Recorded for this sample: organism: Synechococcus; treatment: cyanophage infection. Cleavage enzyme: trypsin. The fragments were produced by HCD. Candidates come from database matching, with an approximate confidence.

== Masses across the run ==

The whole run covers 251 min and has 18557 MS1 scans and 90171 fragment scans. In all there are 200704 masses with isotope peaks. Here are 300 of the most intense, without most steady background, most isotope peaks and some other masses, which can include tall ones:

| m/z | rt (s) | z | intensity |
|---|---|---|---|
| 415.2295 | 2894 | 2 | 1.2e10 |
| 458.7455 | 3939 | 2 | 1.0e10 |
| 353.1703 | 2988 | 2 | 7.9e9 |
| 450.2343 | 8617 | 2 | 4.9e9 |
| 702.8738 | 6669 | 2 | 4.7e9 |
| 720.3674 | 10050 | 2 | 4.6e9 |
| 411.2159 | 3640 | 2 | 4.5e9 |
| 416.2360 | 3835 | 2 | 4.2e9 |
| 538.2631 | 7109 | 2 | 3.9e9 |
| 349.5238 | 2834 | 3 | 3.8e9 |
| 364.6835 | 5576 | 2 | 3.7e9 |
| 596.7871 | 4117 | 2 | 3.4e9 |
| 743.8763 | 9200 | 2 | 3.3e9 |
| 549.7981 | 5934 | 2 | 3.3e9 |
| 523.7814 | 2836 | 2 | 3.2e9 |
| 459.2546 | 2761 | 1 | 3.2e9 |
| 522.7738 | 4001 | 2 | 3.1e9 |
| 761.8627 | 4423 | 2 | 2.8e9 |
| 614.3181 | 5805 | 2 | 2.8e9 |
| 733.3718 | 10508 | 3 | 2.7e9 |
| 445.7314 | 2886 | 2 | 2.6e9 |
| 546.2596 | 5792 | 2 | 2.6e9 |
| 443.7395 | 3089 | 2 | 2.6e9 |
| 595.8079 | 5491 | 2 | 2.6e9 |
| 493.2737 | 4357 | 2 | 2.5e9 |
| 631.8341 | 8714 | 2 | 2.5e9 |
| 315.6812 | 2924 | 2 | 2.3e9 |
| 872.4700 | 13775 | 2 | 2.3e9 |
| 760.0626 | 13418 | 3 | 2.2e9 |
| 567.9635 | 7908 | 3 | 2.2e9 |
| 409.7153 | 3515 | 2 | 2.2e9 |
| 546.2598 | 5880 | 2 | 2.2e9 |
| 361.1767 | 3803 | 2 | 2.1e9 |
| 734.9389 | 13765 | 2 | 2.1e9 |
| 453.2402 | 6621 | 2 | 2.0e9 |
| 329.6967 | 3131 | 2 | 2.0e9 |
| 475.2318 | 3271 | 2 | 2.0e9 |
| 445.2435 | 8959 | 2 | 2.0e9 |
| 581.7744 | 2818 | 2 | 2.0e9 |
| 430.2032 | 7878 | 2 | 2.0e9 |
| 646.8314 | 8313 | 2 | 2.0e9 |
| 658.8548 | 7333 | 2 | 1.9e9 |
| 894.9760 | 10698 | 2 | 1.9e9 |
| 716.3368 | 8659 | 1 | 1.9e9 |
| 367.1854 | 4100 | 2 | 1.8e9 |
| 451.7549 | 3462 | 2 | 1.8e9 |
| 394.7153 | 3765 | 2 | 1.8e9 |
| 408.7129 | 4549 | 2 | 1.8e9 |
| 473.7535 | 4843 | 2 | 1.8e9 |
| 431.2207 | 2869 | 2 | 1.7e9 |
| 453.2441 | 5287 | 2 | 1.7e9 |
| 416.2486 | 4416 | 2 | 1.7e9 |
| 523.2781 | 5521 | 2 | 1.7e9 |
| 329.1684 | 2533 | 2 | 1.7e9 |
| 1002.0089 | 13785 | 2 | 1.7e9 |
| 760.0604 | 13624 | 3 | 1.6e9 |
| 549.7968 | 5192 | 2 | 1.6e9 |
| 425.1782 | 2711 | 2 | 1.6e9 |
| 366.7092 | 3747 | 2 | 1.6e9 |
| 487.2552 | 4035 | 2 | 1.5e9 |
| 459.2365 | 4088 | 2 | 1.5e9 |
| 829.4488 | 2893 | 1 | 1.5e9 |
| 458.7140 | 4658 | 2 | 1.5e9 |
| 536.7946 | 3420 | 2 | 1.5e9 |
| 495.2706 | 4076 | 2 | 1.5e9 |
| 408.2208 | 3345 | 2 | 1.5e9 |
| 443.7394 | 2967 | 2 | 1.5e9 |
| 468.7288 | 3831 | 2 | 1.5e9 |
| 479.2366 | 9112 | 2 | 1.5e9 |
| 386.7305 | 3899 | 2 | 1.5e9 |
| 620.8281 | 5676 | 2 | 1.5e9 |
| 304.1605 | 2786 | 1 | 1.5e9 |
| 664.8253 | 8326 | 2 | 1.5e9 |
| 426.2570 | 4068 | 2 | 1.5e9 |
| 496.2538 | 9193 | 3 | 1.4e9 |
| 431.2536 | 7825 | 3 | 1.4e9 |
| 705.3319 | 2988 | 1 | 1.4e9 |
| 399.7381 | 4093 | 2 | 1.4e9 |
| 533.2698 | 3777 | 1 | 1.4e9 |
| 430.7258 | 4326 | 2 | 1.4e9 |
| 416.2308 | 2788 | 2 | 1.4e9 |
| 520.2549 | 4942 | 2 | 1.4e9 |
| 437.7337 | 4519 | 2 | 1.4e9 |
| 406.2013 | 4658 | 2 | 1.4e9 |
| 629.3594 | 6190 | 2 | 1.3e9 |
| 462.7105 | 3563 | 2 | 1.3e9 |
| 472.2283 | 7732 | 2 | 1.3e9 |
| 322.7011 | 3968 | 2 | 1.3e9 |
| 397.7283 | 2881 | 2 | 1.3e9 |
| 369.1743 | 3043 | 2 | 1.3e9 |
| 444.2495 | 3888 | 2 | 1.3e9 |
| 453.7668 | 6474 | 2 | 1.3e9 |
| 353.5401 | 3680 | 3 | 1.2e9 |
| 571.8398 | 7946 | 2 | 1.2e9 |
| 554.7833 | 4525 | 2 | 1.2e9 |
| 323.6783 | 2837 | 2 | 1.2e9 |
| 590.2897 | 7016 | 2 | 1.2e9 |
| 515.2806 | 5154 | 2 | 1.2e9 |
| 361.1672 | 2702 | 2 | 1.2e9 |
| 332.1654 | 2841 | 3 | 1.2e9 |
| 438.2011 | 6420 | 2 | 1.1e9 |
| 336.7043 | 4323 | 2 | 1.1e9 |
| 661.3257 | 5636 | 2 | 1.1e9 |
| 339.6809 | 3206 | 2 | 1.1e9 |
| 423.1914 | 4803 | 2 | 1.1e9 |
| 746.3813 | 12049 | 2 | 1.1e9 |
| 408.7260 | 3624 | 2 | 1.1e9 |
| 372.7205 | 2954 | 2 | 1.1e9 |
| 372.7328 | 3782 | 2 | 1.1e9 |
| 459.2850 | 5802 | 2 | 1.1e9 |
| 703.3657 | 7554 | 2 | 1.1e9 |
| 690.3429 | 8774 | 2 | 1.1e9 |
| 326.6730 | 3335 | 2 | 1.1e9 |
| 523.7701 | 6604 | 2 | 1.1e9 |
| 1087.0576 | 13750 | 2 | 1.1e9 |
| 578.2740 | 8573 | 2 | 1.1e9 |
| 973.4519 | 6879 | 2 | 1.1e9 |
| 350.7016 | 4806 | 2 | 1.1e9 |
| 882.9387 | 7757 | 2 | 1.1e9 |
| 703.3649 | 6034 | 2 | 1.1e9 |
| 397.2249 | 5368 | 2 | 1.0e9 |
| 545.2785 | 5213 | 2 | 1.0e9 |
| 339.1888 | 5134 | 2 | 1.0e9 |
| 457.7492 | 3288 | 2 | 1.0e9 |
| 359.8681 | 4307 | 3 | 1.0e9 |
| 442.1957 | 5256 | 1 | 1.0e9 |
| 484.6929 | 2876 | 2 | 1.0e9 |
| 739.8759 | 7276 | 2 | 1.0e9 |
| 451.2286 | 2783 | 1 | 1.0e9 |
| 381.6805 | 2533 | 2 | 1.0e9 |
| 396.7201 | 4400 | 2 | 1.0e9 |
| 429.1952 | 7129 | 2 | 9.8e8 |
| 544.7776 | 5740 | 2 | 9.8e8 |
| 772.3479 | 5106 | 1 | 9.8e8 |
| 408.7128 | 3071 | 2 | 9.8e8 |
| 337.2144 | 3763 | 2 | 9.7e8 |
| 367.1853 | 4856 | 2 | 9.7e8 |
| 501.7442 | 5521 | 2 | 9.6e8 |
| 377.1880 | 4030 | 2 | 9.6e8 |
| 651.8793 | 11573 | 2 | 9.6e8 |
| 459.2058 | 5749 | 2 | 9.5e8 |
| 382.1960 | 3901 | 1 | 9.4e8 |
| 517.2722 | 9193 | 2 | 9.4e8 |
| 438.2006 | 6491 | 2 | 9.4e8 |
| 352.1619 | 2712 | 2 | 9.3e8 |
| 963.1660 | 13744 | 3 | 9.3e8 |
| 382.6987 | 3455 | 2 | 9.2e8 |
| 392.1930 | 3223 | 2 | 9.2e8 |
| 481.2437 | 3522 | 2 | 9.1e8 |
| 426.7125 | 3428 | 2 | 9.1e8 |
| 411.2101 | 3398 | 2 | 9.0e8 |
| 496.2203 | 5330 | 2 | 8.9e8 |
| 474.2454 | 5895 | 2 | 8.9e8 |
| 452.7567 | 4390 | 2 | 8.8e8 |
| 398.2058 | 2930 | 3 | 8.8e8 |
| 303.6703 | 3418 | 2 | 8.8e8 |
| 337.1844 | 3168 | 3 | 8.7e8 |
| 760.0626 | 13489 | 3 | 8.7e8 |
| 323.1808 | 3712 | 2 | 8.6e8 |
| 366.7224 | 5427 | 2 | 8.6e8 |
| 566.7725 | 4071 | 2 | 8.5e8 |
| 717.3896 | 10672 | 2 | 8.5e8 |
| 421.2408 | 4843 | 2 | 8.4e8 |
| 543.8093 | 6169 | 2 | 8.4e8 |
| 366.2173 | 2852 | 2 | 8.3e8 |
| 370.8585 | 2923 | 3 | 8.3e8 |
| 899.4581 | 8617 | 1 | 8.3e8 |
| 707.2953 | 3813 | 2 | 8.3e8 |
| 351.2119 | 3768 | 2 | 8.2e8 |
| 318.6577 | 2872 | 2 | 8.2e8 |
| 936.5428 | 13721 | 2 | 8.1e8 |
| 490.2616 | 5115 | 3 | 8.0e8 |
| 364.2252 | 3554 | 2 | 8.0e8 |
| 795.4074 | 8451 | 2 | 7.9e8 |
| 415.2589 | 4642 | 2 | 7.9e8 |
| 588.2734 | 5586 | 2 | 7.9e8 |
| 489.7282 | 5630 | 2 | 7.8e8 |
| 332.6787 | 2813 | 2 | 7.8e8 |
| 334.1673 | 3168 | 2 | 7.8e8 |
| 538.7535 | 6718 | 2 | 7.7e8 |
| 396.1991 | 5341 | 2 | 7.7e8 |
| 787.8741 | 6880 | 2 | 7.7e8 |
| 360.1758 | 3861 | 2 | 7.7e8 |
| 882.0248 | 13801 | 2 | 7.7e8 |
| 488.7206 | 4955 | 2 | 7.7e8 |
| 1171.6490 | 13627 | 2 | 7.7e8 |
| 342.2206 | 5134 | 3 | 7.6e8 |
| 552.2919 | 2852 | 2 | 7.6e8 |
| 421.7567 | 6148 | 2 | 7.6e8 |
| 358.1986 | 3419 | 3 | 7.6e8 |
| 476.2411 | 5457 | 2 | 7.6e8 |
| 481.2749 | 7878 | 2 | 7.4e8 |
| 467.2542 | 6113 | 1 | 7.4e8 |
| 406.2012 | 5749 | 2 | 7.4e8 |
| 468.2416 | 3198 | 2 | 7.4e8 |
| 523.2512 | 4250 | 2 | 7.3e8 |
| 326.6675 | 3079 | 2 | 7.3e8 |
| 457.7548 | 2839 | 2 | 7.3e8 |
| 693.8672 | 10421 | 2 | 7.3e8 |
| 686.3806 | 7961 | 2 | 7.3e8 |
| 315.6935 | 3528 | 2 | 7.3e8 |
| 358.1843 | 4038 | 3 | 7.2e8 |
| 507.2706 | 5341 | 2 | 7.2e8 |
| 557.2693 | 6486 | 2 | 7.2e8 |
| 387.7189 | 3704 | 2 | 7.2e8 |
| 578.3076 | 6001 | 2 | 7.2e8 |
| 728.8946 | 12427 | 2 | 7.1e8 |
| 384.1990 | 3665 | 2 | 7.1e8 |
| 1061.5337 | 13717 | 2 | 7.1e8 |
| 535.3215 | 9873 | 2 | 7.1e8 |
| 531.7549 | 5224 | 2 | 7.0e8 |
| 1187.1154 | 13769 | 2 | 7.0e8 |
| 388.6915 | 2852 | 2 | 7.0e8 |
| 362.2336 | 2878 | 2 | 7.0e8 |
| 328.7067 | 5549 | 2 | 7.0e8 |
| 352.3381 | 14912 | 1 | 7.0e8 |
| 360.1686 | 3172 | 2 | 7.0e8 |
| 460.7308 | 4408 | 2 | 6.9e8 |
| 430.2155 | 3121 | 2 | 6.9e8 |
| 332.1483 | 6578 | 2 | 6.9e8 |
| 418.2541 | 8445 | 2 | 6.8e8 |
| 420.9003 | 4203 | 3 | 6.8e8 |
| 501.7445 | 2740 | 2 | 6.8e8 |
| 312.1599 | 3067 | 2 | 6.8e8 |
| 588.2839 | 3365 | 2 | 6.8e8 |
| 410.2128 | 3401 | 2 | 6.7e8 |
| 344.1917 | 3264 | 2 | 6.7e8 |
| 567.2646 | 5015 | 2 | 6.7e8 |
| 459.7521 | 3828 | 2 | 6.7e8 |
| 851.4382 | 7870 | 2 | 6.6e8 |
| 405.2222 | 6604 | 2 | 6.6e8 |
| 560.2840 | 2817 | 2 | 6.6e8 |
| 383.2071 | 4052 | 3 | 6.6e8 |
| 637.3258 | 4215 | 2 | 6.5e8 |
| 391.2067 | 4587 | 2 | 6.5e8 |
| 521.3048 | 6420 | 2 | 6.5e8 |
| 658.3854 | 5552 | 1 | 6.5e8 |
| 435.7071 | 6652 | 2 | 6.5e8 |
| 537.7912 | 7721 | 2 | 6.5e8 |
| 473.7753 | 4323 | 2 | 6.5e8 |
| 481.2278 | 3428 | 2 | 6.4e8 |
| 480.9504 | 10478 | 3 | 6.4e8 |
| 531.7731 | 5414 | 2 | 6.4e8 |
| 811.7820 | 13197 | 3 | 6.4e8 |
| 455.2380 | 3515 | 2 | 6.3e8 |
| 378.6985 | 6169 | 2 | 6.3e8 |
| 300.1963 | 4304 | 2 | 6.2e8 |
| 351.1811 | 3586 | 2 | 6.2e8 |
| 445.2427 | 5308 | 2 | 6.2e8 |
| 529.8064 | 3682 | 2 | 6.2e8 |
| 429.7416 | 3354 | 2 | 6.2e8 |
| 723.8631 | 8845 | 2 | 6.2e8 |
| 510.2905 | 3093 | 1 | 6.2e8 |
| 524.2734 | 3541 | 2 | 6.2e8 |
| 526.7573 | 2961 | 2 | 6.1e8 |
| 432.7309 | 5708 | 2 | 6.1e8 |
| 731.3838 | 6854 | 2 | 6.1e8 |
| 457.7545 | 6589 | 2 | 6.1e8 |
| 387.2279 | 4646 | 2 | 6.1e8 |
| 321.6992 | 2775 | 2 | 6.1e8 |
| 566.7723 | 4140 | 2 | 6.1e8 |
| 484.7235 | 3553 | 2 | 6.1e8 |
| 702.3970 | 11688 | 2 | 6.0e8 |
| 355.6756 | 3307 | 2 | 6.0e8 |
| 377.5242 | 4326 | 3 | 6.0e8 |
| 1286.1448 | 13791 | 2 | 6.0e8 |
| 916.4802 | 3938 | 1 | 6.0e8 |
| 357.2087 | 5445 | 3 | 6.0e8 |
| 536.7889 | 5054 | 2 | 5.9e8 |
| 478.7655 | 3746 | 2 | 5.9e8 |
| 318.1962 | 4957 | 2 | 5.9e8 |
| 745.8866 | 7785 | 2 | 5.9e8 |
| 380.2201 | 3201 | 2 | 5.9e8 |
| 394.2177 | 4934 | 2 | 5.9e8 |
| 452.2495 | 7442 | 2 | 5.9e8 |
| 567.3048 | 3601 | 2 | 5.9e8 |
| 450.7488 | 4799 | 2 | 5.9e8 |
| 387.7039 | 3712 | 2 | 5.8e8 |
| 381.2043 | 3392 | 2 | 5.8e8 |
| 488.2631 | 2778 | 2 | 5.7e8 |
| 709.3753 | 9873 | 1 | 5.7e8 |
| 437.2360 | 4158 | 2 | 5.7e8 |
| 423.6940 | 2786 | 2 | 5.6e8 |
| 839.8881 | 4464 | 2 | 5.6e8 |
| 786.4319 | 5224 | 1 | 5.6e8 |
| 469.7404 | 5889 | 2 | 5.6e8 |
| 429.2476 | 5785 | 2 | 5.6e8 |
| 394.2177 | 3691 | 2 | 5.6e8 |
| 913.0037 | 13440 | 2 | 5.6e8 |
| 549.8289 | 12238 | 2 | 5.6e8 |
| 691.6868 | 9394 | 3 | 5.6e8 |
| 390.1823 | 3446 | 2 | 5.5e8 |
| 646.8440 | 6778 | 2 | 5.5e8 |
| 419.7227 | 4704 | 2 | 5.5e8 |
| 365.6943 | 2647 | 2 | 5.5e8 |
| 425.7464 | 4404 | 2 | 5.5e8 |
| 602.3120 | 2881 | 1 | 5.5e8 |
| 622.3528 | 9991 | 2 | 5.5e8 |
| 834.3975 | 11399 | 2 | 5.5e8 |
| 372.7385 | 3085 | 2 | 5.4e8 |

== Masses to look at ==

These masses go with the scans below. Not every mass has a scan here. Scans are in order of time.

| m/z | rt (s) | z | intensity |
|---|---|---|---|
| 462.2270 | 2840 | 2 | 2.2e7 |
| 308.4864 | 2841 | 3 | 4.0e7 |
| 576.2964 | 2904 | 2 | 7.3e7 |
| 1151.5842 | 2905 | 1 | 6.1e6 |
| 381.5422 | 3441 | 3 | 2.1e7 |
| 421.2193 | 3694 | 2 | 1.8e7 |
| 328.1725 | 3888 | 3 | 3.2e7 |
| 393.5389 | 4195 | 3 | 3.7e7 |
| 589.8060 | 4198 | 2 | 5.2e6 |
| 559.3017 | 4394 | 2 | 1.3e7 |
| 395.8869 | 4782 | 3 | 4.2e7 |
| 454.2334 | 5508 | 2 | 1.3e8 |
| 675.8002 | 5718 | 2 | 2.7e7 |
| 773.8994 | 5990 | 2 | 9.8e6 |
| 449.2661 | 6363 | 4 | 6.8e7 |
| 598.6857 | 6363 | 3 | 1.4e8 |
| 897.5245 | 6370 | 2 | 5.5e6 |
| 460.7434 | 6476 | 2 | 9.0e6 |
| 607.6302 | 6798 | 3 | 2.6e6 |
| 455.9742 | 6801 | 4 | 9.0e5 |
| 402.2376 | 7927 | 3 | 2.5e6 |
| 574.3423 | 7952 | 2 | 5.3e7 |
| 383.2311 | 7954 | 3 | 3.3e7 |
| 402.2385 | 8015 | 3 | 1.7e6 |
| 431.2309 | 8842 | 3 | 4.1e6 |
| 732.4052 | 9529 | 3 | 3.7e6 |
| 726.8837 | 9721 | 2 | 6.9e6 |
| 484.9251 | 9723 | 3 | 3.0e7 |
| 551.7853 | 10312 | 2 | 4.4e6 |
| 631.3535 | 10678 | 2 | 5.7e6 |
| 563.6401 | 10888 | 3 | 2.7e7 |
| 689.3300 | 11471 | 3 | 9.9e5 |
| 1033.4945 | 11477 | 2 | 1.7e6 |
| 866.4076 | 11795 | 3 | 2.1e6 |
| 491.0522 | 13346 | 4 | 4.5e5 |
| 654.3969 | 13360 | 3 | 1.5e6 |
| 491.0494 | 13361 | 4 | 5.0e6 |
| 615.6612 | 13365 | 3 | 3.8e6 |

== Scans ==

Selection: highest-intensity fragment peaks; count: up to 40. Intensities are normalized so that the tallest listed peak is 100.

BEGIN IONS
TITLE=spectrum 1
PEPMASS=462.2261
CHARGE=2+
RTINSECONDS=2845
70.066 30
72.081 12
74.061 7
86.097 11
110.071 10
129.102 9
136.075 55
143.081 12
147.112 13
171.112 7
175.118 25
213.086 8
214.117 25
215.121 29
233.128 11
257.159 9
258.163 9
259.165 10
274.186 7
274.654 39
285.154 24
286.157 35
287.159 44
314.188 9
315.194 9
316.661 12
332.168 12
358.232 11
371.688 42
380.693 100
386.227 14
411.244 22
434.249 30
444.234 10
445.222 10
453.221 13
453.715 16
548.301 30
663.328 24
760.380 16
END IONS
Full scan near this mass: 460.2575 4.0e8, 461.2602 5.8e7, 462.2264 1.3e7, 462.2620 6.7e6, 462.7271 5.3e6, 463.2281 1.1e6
Marked peaks: 175.118 is y1+, 274.186 is y2+, 411.244 is y3+, 548.301 is y4+, 274.654 is y4++, 663.328 is y5+, 332.168 is y5++, 760.380 is y6+, 380.693 is y6++, 257.159 is y2-NH3+, 371.688 is y6-H2O++, 233.128 is a2+, 453.221 is precursor-H2O++, 453.715 is precursor-NH3++, 213.086 is internal-PD, 70.066 is P immonium, 72.081 is V immonium, 110.071 is H immonium, 136.075 is Y immonium
Putative peptide: YPDHHVR
Chance of being right: 99%
Other candidates: nothing close

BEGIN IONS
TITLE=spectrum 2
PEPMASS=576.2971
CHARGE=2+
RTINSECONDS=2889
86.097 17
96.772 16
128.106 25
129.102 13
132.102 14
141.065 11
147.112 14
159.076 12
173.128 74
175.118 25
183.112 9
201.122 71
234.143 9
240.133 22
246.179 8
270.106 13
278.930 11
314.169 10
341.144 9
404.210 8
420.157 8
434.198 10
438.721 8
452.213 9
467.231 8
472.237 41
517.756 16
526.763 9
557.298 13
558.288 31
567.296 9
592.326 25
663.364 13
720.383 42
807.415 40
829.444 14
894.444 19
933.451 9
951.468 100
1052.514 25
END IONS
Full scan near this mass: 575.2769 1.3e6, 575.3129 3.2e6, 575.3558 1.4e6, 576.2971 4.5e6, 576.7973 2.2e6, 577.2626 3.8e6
Marked peaks: 147.112 is y1+, 246.179 is y2+, 592.326 is y6+, 663.364 is y7+, 720.383 is y8+, 807.415 is y9+, 404.210 is y9++, 894.444 is y10+, 951.468 is y11+, 1052.514 is y12+, 526.763 is y12++, 201.122 is b2+, 129.102 is y1-H2O+, 438.721 is y10-H2O++, 933.451 is y11-H2O+, 467.231 is y11-H2O++, 517.756 is y12-H2O++, 183.112 is b2-H2O+, 240.133 is b3-H2O+, 173.128 is a2+, 141.065 is internal-TG-H2O, 159.076 is internal-TG
Putative peptide: VTGSSGAGTSTVK
Chance of being right: 99%
Other candidates: nothing close

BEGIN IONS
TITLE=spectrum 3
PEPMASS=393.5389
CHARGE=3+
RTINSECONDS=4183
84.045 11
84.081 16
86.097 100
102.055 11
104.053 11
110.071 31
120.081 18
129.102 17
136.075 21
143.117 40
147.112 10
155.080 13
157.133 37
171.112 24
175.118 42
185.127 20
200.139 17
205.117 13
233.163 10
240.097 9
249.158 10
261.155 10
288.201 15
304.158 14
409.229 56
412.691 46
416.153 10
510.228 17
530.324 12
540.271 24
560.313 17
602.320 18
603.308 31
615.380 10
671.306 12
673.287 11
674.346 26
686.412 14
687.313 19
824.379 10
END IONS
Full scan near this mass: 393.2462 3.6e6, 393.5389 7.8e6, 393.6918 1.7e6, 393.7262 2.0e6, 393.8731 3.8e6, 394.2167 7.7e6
Marked peaks: 175.118 is y1+, 409.229 is y3+, 205.117 is y3++, 687.313 is y5+, 824.379 is y6+, 412.691 is y6++, 540.271 is y9++, 171.112 is b2+, 143.117 is a2+, 157.133 is internal-AI-CO, 185.127 is internal-AI, 416.153 is internal-HYD, 86.097 is L/I immonium, 110.071 is H immonium, 136.075 is Y immonium
Putative peptide: VAAIHYDPHR
Chance of being right: 99%
Other candidates: nothing close

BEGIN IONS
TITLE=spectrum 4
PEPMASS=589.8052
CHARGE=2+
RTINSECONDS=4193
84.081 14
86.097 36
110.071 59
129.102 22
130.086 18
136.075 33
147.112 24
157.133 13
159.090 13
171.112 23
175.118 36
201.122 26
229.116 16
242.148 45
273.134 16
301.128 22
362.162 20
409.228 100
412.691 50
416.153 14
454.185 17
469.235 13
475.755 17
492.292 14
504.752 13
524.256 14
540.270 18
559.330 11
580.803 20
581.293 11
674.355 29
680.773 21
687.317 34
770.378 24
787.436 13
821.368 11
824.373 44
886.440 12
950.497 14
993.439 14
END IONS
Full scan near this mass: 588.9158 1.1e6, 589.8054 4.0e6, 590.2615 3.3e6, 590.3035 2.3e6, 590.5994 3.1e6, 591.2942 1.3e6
The same neutral mass as scan 3, in a different charge state and at about the same time. The peaks in common include scan 3's b2+, y1+, y3+, y5+, y6+, y6++ and y9++.
Marked peaks: 175.118 is y1+, 409.228 is y3+, 524.256 is y4+, 687.317 is y5+, 824.373 is y6+, 412.691 is y6++, 469.235 is y7++, 504.752 is y8++, 540.270 is y9++, 171.112 is b2+, 242.148 is b3+, 492.292 is b5+, 770.378 is b7+, 580.803 is precursor-H2O++, 581.293 is precursor-NH3++, 273.134 is internal-HY-CO, 301.128 is internal-HY, 416.153 is internal-HYD, 86.097 is L/I immonium, 110.071 is H immonium, 136.075 is Y immonium
Putative peptide: VAAIHYDPHR
Chance of being right: 99%
Other candidates: nothing close

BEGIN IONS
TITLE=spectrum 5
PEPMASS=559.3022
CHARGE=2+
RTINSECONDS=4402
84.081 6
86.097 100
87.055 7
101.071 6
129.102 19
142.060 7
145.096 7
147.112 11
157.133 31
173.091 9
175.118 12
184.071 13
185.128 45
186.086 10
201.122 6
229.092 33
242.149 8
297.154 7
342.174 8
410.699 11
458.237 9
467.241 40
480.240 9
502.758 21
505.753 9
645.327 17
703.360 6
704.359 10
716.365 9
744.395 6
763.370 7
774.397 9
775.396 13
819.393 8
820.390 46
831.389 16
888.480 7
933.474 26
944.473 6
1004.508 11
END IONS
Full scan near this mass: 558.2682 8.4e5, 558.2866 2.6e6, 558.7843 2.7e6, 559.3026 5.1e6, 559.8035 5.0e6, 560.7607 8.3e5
Marked peaks: 147.112 is y1+, 763.370 is y7+, 820.390 is y8+, 410.699 is y8++, 933.474 is y9+, 467.241 is y9++, 1004.508 is y10+, 502.758 is y10++, 185.128 is b2+, 129.102 is y1-H2O+, 458.237 is y9-H2O++, 157.133 is a2+, 242.149 is internal-AIG, 84.081 is K-NH3 immonium, 86.097 is L/I immonium
Putative peptide: IAIGTSHGAYK
Chance of being right: 99%
Other candidates: nothing close

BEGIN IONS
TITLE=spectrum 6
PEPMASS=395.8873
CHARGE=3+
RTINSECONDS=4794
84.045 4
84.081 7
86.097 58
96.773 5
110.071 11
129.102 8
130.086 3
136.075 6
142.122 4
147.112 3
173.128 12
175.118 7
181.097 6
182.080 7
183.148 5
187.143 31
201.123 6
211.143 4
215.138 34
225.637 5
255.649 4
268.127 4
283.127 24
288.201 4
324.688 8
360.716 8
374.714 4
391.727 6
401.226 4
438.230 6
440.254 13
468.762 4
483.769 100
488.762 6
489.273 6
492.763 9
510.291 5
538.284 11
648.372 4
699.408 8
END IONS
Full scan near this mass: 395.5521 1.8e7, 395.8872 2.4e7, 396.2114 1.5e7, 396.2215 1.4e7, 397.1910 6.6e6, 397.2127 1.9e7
Marked peaks: 147.112 is y1+, 438.230 is y3+, 648.372 is y5+, 324.688 is y5++, 401.226 is b3+, 538.284 is b4+, 374.714 is b6++, 129.102 is y1-H2O+, 130.086 is y1-NH3+, 510.291 is a4+, 84.045 is Q-NH3 immonium, 84.081 is K-NH3 immonium, 86.097 is L/I immonium, 110.071 is H immonium, 136.075 is Y immonium
Putative peptide: RFPHPIYQK
Chance of being right: 40%
Other candidates: nothing close

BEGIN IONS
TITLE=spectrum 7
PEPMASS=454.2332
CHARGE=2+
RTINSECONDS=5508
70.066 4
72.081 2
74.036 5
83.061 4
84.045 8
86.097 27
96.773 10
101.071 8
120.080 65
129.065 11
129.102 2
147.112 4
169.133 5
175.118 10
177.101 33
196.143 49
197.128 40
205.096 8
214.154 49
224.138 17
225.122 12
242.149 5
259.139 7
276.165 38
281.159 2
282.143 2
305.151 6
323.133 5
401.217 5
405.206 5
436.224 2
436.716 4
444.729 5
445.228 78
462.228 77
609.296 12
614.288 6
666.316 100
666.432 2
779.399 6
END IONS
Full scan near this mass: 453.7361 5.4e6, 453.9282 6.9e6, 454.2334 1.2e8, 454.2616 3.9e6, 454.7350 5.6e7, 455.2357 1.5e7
Marked peaks: 175.118 is y1+, 276.165 is y2+, 405.206 is y3+, 462.228 is y4+, 609.296 is y5+, 305.151 is y5++, 666.316 is y6+, 779.399 is y7+, 242.149 is b2+, 259.139 is y2-NH3+, 224.138 is b2-H2O+, 225.122 is b2-NH3+, 281.159 is b3-H2O+, 282.143 is b3-NH3+, 614.288 is b6-H2O+, 101.071 is a1+, 214.154 is a2+, 445.228 is precursor-H2O++, 177.101 is internal-GF-CO, 205.096 is internal-GF, 84.045 is E-H2O immonium, 86.097 is L/I immonium, 120.080 is F immonium
Putative peptide: QIGFGETR
Chance of being right: 70%
Other candidates: QLGFGETR, 25%
I/L variants: identical fragment masses.

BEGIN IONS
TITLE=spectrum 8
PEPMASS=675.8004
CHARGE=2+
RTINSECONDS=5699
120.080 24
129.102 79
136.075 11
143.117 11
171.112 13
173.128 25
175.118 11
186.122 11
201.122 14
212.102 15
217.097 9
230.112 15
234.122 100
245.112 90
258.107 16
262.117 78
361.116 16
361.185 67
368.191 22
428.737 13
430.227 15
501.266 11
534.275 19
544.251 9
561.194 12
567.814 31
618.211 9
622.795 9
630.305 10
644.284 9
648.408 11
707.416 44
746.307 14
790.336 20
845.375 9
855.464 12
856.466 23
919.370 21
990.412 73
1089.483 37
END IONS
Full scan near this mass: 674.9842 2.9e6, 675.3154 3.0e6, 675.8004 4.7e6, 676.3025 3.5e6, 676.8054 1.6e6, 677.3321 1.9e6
Marked peaks: 245.112 is y2+, 430.227 is y4+, 501.266 is y5+, 630.305 is y6+, 790.336 is y7+, 919.370 is y8+, 990.412 is y9+, 1089.483 is y10+, 262.117 is b2+, 361.185 is b3+, 234.122 is a2+, 143.117 is internal-VA-CO, 171.112 is internal-VA, 186.122 is internal-GK, 258.107 is internal-EAG, 361.116 is internal-AEC[Carbamidomethyl], 120.080 is F immonium
Putative peptide: NFVAEC[Carbamidomethyl]EAGKPE
Chance of being right: 99%
Other candidates: nothing close

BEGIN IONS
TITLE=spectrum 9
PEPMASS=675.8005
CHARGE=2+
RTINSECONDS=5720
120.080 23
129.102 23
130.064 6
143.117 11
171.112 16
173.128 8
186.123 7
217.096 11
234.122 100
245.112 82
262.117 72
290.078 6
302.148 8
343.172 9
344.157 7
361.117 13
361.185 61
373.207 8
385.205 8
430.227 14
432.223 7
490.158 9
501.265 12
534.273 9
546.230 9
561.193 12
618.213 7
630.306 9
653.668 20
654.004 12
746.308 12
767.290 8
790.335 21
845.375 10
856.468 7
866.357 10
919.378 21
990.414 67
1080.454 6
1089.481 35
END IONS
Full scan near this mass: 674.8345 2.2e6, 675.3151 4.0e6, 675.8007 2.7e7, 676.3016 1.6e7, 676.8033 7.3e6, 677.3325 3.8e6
Same precursor as scan 8 and at about the same time. Shared peaks include that scan's y2+, y4+, y5+, y6+, y7+, y8+, y9+ and y10+.
Marked peaks: 245.112 is y2+, 373.207 is y3+, 430.227 is y4+, 501.265 is y5+, 630.306 is y6+, 790.335 is y7+, 919.378 is y8+, 990.414 is y9+, 1089.481 is y10+, 262.117 is b2+, 361.185 is b3+, 432.223 is b4+, 343.172 is b3-H2O+, 344.157 is b3-NH3+, 234.122 is a2+, 143.117 is internal-VA-CO, 171.112 is internal-VA, 186.123 is internal-GK, 290.078 is internal-EC[Carbamidomethyl], 361.117 is internal-AEC[Carbamidomethyl], 490.158 is internal-AEC[Carbamidomethyl]E, 120.080 is F immonium
Putative peptide: NFVAEC[Carbamidomethyl]EAGKPE
Chance of being right: 99%
Other candidates: nothing close

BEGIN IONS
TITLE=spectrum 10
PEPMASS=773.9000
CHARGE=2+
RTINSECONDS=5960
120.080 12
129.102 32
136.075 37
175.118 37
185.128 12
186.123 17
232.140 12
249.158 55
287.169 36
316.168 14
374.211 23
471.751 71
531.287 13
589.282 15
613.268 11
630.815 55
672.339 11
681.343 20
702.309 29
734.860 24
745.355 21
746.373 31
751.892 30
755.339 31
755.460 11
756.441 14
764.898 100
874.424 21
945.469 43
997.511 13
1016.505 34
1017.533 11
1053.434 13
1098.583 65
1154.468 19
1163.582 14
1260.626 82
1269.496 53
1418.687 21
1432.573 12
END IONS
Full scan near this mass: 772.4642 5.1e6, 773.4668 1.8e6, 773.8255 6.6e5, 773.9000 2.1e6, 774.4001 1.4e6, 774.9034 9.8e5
Marked peaks: none made
Putative peptide: no reliable match

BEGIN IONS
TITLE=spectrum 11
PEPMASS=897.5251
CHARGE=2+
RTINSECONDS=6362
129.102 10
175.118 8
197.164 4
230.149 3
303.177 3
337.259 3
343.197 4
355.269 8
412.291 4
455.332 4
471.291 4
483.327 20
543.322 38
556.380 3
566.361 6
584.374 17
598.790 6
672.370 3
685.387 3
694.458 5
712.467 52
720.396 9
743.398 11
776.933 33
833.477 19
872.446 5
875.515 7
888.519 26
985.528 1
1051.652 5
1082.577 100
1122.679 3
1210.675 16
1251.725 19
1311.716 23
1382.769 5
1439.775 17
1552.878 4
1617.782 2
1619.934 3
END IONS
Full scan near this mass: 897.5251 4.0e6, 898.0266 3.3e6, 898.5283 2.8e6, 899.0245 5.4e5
Marked peaks: 175.118 is y1+, 543.322 is y5+, 672.370 is y6+, 743.398 is y7+, 872.446 is y8+, 985.528 is y9+, 1082.577 is y10+, 1210.675 is y11+, 1311.716 is y12+, 1382.769 is y13+, 1439.775 is y14+, 720.396 is y14++, 1552.878 is y15+, 776.933 is y15++, 833.477 is y16++, 355.269 is b3+, 412.291 is b4+, 483.327 is b5+, 584.374 is b6+, 712.467 is b7+, 1051.652 is b10+, 1122.679 is b11+, 1251.725 is b12+, 1619.934 is b16+, 337.259 is b3-H2O+, 566.361 is b6-H2O+, 694.458 is b7-H2O+, 455.332 is a5+, 556.380 is a6+, 888.519 is precursor-H2O++, 230.149 is internal-TK, 343.197 is internal-IGAT
Putative peptide: KLIGATKPLEAEPGTIR
Chance of being right: 99%
Other candidates: nothing close

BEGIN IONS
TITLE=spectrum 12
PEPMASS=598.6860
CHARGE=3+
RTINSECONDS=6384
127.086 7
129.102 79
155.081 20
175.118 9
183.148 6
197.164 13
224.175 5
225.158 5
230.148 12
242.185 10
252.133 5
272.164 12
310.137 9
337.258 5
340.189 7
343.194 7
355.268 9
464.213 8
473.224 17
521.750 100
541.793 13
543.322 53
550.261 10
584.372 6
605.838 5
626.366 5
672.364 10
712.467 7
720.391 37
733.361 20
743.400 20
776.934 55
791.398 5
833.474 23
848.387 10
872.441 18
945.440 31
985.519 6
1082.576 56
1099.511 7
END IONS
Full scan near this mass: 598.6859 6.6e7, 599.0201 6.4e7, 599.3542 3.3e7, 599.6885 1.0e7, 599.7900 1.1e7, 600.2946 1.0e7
The same neutral mass as scan 11, at another charge and at about the same time. Shared peaks include scan 11's y6+, y7+, y8+, y9+, y10+, y14++, y15++ and y16++.
Marked peaks: 175.118 is y1+, 543.322 is y5+, 272.164 is y5++, 672.364 is y6+, 743.400 is y7+, 872.441 is y8+, 985.519 is y9+, 1082.576 is y10+, 541.793 is y10++, 605.838 is y11++, 720.391 is y14++, 776.934 is y15++, 833.474 is y16++, 242.185 is b2+, 355.268 is b3+, 584.372 is b6+, 712.467 is b7+, 626.366 is b12++, 224.175 is b2-H2O+, 225.158 is b2-NH3+, 337.258 is b3-H2O+, 127.086 is internal-PG-CO, 155.081 is internal-PG, 230.148 is internal-TK, 343.194 is internal-IGAT
Putative peptide: KLIGATKPLEAEPGTIR
Chance of being right: 99%
Other candidates: nothing close

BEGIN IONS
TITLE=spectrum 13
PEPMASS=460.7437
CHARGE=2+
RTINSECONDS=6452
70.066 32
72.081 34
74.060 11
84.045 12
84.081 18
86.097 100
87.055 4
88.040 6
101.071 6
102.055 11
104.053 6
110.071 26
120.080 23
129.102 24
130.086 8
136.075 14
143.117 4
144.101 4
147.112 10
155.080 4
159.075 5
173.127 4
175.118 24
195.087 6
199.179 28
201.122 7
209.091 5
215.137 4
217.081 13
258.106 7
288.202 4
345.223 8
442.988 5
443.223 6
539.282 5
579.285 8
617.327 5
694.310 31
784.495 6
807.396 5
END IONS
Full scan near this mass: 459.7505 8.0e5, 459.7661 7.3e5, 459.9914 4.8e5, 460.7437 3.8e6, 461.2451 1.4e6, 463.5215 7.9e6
Marked peaks: 175.118 is y1+, 579.285 is y4+, 694.310 is y5+, 807.396 is y6+, 617.327 is b5+, 199.179 is a2+, 84.045 is E-H2O immonium, 86.097 is L/I immonium, 88.040 is D immonium, 101.071 is Q immonium, 102.055 is E immonium, 120.080 is F immonium
Putative peptide: LIDQFER
Chance of being right: 98%
Other candidates: nothing close

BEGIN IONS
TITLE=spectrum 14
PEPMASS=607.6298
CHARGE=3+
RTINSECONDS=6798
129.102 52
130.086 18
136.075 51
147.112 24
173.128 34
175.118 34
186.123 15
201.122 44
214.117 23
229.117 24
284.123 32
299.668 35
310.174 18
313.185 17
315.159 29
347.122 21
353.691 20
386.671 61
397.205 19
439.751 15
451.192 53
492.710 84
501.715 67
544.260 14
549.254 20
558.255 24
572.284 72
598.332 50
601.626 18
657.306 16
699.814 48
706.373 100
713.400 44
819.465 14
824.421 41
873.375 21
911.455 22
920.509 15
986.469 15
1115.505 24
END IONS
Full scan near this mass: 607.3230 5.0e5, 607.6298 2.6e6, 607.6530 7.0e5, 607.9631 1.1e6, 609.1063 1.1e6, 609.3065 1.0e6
Marked peaks: 147.112 is y1+, 310.174 is y2+, 706.373 is y6+, 353.691 is y6++, 819.465 is y7+, 920.509 is y8+, 657.306 is b5+, 386.671 is b6++, 451.192 is b7++, 501.715 is b8++, 1115.505 is b9+, 558.255 is b9++, 699.814 is b12++, 129.102 is y1-H2O+, 130.086 is y1-NH3+, 492.710 is b8-H2O++, 549.254 is b9-H2O++, 601.626 is precursor-H2O+++, 201.122 is internal-DI-CO, 229.117 is internal-DI, 284.123 is internal-PAD, 397.205 is internal-LPAD, 136.075 is Y immonium
Putative peptide: AREYHDETLPADIYK
Chance of being right: 99%
Other candidates: nothing close

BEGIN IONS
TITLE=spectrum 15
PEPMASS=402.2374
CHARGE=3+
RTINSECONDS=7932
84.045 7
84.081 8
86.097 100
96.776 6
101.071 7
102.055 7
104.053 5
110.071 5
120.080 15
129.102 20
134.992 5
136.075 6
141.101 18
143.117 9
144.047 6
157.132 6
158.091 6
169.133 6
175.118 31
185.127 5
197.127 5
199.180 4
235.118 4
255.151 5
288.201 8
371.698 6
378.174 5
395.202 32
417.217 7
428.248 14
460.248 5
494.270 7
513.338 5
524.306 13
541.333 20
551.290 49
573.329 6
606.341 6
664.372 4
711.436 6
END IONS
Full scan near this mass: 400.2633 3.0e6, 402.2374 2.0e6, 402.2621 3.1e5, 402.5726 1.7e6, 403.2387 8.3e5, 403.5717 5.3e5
Marked peaks: 175.118 is y1+, 395.202 is y3+, 494.270 is y4+, 551.290 is y5+, 664.372 is y6+, 428.248 is b3+, 541.333 is b4+, 711.436 is b6+, 158.091 is y1-NH3+, 378.174 is y3-NH3+, 524.306 is b4-NH3+, 513.338 is a4+, 84.081 is K-NH3 immonium, 86.097 is L/I immonium, 136.075 is Y immonium
Putative peptide: KLE[Carbamidomethyl]IIGVGYR
Chance of being right: 30%
Other candidates: [Carbamidomethyl]-KLEIIGVGYR, 25%; K[Carbamidomethyl]LEIIGVGYR, 5%
These differ only in where the modification sits.

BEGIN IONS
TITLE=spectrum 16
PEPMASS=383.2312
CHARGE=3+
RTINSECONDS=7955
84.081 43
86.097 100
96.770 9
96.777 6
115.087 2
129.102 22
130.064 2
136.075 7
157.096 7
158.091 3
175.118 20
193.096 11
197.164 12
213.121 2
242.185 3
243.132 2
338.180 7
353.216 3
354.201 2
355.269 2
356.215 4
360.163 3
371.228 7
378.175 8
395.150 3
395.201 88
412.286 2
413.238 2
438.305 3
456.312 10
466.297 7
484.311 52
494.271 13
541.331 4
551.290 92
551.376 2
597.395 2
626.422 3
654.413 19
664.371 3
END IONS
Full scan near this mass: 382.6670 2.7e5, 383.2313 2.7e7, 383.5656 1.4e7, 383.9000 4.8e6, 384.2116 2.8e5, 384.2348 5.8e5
Marked peaks: 175.118 is y1+, 338.180 is y2+, 395.201 is y3+, 494.271 is y4+, 551.290 is y5+, 664.371 is y6+, 242.185 is b2+, 371.228 is b3+, 484.311 is b4+, 597.395 is b5+, 654.413 is b6+, 158.091 is y1-NH3+, 378.175 is y3-NH3+, 353.216 is b3-H2O+, 354.201 is b3-NH3+, 466.297 is b4-H2O+, 456.312 is a4+, 626.422 is a6+, 129.102 is internal-GV-CO, 157.096 is internal-GV, 243.132 is internal-LE, 356.215 is internal-LEI, 413.238 is internal-EIIG, 84.081 is K-NH3 immonium, 86.097 is L/I immonium, 136.075 is Y immonium
Putative peptide: KLEIIGVGYR
Chance of being right: 99%
Other candidates: nothing close

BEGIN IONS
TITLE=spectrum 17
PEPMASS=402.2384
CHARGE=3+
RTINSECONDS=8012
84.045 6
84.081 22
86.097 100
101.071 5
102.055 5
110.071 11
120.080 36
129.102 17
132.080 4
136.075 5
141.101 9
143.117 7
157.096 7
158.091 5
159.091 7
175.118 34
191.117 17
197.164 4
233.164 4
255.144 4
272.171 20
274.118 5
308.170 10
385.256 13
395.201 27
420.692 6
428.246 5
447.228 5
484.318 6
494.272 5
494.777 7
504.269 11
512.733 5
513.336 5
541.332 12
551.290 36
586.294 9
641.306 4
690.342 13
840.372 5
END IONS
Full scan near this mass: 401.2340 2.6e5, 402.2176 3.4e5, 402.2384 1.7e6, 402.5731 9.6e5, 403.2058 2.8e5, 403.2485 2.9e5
Relative to scan 16, the neutral mass is about 57.02 Da heavier. The peaks in common include that scan's y1+, y3+, y4+ and y5+. Shifted by that mass: scan 16's b3+ to 428.246, b4+ to 541.332.
Marked peaks: 175.118 is y1+, 395.201 is y3+, 494.272 is y4+, 551.290 is y5+, 428.246 is b3+, 541.332 is b4+, 158.091 is y1-NH3+, 513.336 is a4+, 129.102 is internal-GV-CO, 157.096 is internal-GV, 84.081 is K-NH3 immonium, 86.097 is L/I immonium, 136.075 is Y immonium
Putative peptide: KLE[Carbamidomethyl]IIGVGYR
Chance of being right: 50%
Other candidates: [Carbamidomethyl]-KLEIIGVGYR, 10%; K[Carbamidomethyl]LEIIGVGYR, 10%
These differ only in where the modification sits.

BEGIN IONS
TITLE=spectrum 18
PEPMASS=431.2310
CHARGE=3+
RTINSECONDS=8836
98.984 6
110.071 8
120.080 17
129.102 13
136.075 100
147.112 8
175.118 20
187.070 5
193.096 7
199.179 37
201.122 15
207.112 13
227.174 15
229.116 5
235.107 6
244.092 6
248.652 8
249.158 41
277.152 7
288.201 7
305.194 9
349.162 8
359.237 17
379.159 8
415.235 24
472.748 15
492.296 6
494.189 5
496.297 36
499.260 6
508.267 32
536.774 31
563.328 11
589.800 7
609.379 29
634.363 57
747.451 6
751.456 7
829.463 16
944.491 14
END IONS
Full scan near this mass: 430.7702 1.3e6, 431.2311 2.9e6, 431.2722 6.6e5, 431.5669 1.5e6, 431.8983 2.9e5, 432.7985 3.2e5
Marked peaks: 175.118 is y1+, 288.201 is y2+, 359.237 is y3+, 496.297 is y4+, 248.652 is y4++, 609.379 is y5+, 305.194 is y5++, 829.463 is y7+, 415.235 is y7++, 944.491 is y8+, 472.748 is y8++, 508.267 is y9++, 589.800 is y10++, 277.152 is b2+, 499.260 is y9-H2O++, 249.158 is a2+, 187.070 is internal-AD, 207.112 is internal-YA-CO, 235.107 is internal-YA, 244.092 is internal-ADG, 110.071 is H immonium, 136.075 is Y immonium
Putative peptide: LYADGYLHALR
Chance of being right: 80%
Other candidates: LYADGYIHALR, 10%; IYADGYLHALR, 10%
I/L variants: identical fragment masses.

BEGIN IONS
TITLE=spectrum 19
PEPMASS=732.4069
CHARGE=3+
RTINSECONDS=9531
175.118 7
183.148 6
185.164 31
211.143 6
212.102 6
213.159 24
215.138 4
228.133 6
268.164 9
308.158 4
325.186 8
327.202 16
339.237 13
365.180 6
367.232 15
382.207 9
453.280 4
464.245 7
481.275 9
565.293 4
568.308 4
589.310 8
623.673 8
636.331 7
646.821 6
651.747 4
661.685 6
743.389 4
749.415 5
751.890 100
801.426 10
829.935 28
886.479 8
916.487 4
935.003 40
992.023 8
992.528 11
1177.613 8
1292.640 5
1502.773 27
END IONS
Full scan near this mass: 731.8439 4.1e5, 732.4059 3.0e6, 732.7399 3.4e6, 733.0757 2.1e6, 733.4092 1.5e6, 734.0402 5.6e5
Marked peaks: none made
Putative peptide: no reliable match

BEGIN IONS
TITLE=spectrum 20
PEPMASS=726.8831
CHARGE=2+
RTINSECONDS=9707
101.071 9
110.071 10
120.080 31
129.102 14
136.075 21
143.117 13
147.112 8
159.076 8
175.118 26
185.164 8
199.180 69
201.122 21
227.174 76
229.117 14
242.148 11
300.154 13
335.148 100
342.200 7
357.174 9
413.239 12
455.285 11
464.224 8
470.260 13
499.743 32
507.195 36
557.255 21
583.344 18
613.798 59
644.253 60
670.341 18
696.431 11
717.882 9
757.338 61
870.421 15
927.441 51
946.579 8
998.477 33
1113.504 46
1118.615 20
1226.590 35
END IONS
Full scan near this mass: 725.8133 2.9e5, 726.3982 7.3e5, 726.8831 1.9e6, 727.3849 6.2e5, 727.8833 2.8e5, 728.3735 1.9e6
Marked peaks: none made
Putative peptide: unassigned

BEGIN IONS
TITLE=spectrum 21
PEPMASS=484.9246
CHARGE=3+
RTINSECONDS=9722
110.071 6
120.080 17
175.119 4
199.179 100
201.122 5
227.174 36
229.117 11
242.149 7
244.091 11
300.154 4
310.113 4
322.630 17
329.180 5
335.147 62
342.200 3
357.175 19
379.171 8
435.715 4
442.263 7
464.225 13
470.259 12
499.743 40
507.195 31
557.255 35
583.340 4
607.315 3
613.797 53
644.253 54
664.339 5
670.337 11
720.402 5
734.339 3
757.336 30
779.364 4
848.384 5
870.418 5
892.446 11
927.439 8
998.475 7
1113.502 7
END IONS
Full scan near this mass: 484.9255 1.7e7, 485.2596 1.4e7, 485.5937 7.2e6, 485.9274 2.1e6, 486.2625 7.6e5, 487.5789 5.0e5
Marked peaks: none made
Putative peptide: unknown

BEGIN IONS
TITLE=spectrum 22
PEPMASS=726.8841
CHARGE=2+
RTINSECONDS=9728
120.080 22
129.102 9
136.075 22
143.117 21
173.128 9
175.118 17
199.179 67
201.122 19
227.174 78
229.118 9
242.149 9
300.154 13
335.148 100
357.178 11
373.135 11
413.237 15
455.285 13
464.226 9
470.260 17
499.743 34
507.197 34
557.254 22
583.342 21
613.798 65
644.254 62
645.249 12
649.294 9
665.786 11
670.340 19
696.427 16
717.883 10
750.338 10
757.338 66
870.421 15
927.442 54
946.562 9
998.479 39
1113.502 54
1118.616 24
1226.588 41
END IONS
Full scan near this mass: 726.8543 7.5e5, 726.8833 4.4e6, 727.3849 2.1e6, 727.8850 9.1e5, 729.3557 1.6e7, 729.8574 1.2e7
Marked peaks: none made
Putative peptide: no reliable match

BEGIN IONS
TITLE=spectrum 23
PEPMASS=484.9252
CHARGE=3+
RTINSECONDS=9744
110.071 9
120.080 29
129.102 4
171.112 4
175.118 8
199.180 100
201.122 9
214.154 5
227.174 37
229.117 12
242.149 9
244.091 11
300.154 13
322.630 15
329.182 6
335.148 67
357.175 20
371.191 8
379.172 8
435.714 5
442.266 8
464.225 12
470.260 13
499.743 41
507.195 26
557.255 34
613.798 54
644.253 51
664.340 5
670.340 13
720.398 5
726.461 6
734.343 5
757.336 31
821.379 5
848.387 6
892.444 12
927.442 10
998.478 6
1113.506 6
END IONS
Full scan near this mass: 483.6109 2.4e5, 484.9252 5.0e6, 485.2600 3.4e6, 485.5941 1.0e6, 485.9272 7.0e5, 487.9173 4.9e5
Marked peaks: none made
Putative peptide: unidentified

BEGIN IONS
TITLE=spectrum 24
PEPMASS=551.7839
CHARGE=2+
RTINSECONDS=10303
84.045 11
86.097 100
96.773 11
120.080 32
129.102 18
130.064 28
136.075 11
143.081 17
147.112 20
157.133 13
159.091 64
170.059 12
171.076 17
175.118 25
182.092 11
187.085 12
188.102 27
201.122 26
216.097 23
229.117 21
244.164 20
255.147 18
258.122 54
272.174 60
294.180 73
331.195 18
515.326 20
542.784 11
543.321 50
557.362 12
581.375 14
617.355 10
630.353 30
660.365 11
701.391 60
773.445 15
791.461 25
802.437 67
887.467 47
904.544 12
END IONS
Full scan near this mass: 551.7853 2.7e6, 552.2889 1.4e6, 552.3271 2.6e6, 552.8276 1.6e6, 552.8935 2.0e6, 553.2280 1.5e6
Marked peaks: 175.118 is y1+, 515.326 is y4+, 630.353 is y5+, 701.391 is y6+, 887.467 is y7+, 216.097 is b2+, 188.102 is a2+, 86.097 is L/I immonium, 159.091 is W immonium
Putative peptide: NTWADILNR
Chance of being right: 50%
Other candidates: NTWADIINR, 50%
I/L variants: identical fragment masses.

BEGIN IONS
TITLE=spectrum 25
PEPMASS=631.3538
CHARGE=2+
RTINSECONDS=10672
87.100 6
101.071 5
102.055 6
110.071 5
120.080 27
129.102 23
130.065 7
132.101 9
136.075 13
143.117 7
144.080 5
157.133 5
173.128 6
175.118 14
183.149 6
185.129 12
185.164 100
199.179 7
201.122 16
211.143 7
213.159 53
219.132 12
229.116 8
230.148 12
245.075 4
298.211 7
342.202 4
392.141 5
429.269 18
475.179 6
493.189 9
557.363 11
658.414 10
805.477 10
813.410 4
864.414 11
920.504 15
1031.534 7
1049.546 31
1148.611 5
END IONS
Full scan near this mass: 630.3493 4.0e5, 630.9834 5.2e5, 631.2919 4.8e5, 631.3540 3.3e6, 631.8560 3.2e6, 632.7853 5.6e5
Marked peaks: 132.101 is y1+, 219.132 is y2+, 429.269 is y4+, 557.363 is y5+, 658.414 is y6+, 805.477 is y7+, 920.504 is y8+, 1049.546 is y9+, 1148.611 is y10+, 213.159 is b2+, 342.202 is b3+, 201.122 is y2-H2O+, 1031.534 is y9-H2O+, 185.164 is a2+, 183.149 is internal-PL-CO, 211.143 is internal-PL, 229.116 is internal-VE, 230.148 is internal-TK, 245.075 is internal-ED, 392.141 is internal-EDF, 493.189 is internal-EDFT, 102.055 is E immonium, 120.080 is F immonium
Putative peptide: IVEDFTKPLSL
Chance of being right: 99%
Other candidates: nothing close

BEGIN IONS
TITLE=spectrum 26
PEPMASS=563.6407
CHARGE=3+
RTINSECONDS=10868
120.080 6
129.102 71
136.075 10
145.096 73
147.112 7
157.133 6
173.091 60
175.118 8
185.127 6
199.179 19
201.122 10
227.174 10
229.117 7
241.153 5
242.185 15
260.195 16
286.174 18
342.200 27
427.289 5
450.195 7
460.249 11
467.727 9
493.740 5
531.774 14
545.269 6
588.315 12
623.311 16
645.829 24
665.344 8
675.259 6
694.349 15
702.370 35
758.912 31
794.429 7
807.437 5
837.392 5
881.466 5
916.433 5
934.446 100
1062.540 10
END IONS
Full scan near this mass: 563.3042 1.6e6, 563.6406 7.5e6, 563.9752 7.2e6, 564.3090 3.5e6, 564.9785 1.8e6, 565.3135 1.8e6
Marked peaks: 147.112 is y1+, 260.195 is y2+, 665.344 is y5+, 837.392 is y7+, 934.446 is y8+, 467.727 is y8++, 1062.540 is y9+, 531.774 is y9++, 588.315 is y10++, 645.829 is y11++, 702.370 is y12++, 758.912 is y13++, 794.429 is y14++, 173.091 is b2+, 286.174 is b3+, 129.102 is y1-H2O+, 242.185 is y2-H2O+, 916.433 is y8-H2O+, 145.096 is a2+, 157.133 is internal-AL-CO, 185.127 is internal-AL, 199.179 is internal-LL-CO, 201.122 is internal-LD-CO, 227.174 is internal-LL, 229.117 is internal-LD, 342.200 is internal-LLD, 675.259 is internal-PGDEFE, 120.080 is F immonium
Putative peptide: TALLDLKPGDEFEIK
Chance of being right: 99%
Other candidates: nothing close

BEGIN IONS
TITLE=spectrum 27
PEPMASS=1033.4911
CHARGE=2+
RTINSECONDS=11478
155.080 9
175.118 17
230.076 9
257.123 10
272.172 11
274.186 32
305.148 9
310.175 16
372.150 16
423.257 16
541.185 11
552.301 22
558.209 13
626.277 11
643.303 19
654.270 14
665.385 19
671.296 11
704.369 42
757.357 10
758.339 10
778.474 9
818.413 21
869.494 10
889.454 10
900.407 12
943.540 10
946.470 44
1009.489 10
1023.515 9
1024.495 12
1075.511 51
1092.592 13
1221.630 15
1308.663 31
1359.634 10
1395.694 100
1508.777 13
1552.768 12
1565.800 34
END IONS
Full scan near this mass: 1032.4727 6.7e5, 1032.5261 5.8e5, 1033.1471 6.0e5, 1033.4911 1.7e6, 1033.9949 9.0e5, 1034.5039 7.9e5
Marked peaks: 310.175 is y2+, 423.257 is y3+, 552.301 is y4+, 665.385 is y5+, 778.474 is y6+, 1092.592 is y9+, 1221.630 is y10+, 1308.663 is y11+, 1395.694 is y12+, 1508.777 is y13+, 1565.800 is y14+, 257.123 is b3+, 372.150 is b4+, 558.209 is b6+, 671.296 is b7+, 541.185 is b6-NH3+, 654.270 is b7-NH3+, 643.303 is a7+, 1024.495 is precursor-H2O++, 230.076 is internal-ND
Putative peptide: AANDEGISSEDQALLELYK
Chance of being right: 99%
Other candidates: nothing close

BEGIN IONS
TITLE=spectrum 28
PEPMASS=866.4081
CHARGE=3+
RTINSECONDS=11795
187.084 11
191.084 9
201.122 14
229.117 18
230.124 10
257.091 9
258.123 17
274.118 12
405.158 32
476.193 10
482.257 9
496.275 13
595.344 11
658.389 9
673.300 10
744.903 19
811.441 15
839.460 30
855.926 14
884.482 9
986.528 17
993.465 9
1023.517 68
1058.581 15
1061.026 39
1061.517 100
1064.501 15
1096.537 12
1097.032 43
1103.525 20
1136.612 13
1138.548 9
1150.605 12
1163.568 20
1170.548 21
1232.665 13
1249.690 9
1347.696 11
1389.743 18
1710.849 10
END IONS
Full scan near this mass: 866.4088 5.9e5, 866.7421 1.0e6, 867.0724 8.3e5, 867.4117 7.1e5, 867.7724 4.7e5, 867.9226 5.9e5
Marked peaks: 839.460 is y7+, 986.528 is y8+, 1232.665 is y10+, 1347.696 is y11+, 1710.849 is y14+, 855.926 is y14++, 1061.517 is y18++, 1097.032 is y19++, 1170.548 is y20++, 258.123 is b2+, 405.158 is b3+, 476.193 is b4+, 1138.548 is y20-CH4SO++, 201.122 is internal-EV-CO, 229.117 is internal-EV
Putative peptide: AWM[Oxidation]APADQPHEN[Deamidated]FVFPEEVLPR
Chance of being right: 90%
Other candidates: nothing close

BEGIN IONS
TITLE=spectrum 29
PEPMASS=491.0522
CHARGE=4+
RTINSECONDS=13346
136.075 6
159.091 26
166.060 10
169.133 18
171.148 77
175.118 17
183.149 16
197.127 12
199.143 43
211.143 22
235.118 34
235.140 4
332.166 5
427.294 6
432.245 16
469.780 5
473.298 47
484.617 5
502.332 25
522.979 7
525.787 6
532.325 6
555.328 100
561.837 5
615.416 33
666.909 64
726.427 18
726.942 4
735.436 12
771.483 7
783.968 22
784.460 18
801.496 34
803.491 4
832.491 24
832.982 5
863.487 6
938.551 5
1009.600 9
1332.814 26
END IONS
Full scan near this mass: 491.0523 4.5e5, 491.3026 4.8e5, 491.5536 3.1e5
Marked peaks: 175.118 is y1+, 502.332 is y4+, 615.416 is y5+, 801.496 is y6+, 938.551 is y7+, 469.780 is y7++, 1009.600 is y8+, 561.837 is y9++, 1332.814 is y11+, 666.909 is y11++, 735.436 is y12++, 783.968 is y13++, 522.979 is y13+++, 832.491 is y14++, 555.328 is y14+++, 199.143 is b2+, 726.427 is b7+, 171.148 is a2+, 169.133 is internal-VP-CO, 183.149 is internal-PL-CO, 197.127 is internal-VP, 211.143 is internal-PL, 235.118 is internal-PH, 532.325 is internal-PLIAH, 159.091 is W immonium
Putative peptide: VVVPPHPLIAHWLTLLR
Chance of being right: 99%
Other candidates: nothing close

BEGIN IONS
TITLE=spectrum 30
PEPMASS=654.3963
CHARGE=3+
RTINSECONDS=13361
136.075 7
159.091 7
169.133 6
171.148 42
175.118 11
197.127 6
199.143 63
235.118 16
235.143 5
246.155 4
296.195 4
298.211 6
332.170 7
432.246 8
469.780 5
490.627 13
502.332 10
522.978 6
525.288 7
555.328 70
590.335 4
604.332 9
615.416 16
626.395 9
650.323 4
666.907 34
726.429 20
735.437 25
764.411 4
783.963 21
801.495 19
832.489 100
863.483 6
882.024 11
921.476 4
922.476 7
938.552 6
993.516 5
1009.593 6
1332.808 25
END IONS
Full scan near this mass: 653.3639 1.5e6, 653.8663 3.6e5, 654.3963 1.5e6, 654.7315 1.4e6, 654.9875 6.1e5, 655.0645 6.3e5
The same neutral mass as scan 29, in a different charge state and at about the same time. Recurring here: scan 29's y7++, y8+, y11+, y11++, y12++, y13++, y14++ and y14+++.
Marked peaks: 175.118 is y1+, 502.332 is y4+, 615.416 is y5+, 801.495 is y6+, 938.552 is y7+, 469.780 is y7++, 1009.593 is y8+, 1332.808 is y11+, 666.907 is y11++, 735.437 is y12++, 783.963 is y13++, 832.489 is y14++, 555.328 is y14+++, 882.024 is y15++, 199.143 is b2+, 298.211 is b3+, 726.429 is b7+, 171.148 is a2+, 169.133 is internal-VP-CO, 197.127 is internal-VP, 235.118 is internal-PH, 296.195 is internal-VVP, 332.170 is internal-PPH, 159.091 is W immonium
Putative peptide: VVVPPHPLIAHWLTLLR
Chance of being right: 99%
Other candidates: nothing close

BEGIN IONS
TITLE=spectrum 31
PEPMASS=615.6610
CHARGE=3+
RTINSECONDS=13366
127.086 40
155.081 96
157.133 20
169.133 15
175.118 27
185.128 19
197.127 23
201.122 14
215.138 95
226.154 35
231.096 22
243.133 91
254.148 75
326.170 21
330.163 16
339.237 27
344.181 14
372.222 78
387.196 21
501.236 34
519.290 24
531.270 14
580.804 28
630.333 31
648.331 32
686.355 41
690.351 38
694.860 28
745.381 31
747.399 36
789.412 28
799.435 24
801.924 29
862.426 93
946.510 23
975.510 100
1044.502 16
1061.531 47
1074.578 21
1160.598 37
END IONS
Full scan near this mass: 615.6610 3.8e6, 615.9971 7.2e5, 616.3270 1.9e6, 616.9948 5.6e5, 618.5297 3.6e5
Marked peaks: 175.118 is y1+, 387.196 is y3+, 501.236 is y4+, 686.355 is y5+, 799.435 is y6+, 946.510 is y7+, 1061.531 is y8+, 531.270 is y8++, 1160.598 is y9+, 580.804 is y9++, 630.333 is y10++, 694.860 is y11++, 745.381 is y12++, 801.924 is y13++, 243.133 is b2+, 1044.502 is y8-NH3+, 215.138 is a2+, 231.096 is internal-TE, 326.170 is internal-ELT-H2O, 330.163 is internal-TEV, 344.181 is internal-ELT
Putative peptide: LELTEVVDFLK[Carbamidomethyl]NPDR
Chance of being right: 75%
Other candidates: nothing close

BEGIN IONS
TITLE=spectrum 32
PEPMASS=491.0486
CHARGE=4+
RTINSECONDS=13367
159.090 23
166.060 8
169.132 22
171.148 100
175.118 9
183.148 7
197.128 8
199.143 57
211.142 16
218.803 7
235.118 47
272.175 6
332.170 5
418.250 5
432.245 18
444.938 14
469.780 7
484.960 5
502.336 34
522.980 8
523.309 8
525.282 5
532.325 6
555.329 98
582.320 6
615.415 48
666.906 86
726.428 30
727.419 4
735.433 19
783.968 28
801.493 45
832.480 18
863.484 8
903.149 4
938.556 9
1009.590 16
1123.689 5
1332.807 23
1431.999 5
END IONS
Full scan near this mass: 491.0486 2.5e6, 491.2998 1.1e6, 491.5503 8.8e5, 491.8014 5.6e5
Same neutral mass as scan 30, at another charge and at about the same time. The peaks in common include scan 30's y7++, y8+, y11+, y11++, y12++, y13++, y14++ and y14+++.
Marked peaks: 175.118 is y1+, 502.336 is y4+, 615.415 is y5+, 801.493 is y6+, 938.556 is y7+, 469.780 is y7++, 1009.590 is y8+, 1332.807 is y11+, 666.906 is y11++, 444.938 is y11+++, 735.433 is y12++, 783.968 is y13++, 522.980 is y13+++, 832.480 is y14++, 555.329 is y14+++, 199.143 is b2+, 726.428 is b7+, 171.148 is a2+, 169.132 is internal-VP-CO, 183.148 is internal-PL-CO, 197.128 is internal-VP, 211.142 is internal-PL, 235.118 is internal-PH, 332.170 is internal-PPH, 532.325 is internal-PLIAH, 159.090 is W immonium, 523.309 is y13+++ 13C
Putative peptide: VVVPPHPLIAHWLTLLR
Chance of being right: 99%
Other candidates: nothing close

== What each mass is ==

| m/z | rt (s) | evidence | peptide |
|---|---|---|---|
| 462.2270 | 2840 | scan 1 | YPDHHVR |
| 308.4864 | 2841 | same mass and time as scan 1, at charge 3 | YPDHHVR |
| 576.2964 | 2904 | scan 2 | VTGSSGAGTSTVK |
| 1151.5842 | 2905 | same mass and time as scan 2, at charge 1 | VTGSSGAGTSTVK |
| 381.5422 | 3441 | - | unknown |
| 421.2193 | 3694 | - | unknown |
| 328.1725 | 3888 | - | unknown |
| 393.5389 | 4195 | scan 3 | VAAIHYDPHR |
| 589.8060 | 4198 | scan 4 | VAAIHYDPHR |
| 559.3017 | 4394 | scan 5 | IAIGTSHGAYK |
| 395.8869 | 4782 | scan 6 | RFPHPIYQK (only a guess) |
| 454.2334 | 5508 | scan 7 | QIGFGETR (I or L uncertain) |
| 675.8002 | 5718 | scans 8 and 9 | NFVAEC[Carbamidomethyl]EAGKPE |
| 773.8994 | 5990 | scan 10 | unknown |
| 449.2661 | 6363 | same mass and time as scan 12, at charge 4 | KLIGATKPLEAEPGTIR |
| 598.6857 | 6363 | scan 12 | KLIGATKPLEAEPGTIR |
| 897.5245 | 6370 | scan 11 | KLIGATKPLEAEPGTIR |
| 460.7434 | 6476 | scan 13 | LIDQFER |
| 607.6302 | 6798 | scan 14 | AREYHDETLPADIYK |
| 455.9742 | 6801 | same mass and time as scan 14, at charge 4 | AREYHDETLPADIYK |
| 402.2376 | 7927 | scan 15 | KLE[Carbamidomethyl]IIGVGYR (only a guess) |
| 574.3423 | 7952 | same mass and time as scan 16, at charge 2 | KLEIIGVGYR |
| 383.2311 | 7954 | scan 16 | KLEIIGVGYR |
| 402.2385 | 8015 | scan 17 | KLE[Carbamidomethyl]IIGVGYR (uncertain) |
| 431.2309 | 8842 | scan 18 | LYADGYLHALR (I or L uncertain) |
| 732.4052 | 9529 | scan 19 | unknown |
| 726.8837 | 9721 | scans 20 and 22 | unknown |
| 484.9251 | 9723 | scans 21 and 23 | unknown |
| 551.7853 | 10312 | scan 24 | NTWADILNR (I or L uncertain) |
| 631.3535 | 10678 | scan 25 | IVEDFTKPLSL |
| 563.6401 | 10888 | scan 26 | TALLDLKPGDEFEIK |
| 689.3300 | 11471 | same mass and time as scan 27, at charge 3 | AANDEGISSEDQALLELYK |
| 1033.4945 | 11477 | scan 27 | AANDEGISSEDQALLELYK |
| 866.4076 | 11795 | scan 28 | AWM[Oxidation]APADQPHEN[Deamidated]FVFPEEVLPR |
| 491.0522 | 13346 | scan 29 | VVVPPHPLIAHWLTLLR |
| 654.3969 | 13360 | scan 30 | VVVPPHPLIAHWLTLLR |
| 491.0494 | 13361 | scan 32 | VVVPPHPLIAHWLTLLR |
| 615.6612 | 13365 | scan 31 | LELTEVVDFLK[Carbamidomethyl]NPDR (uncertain) |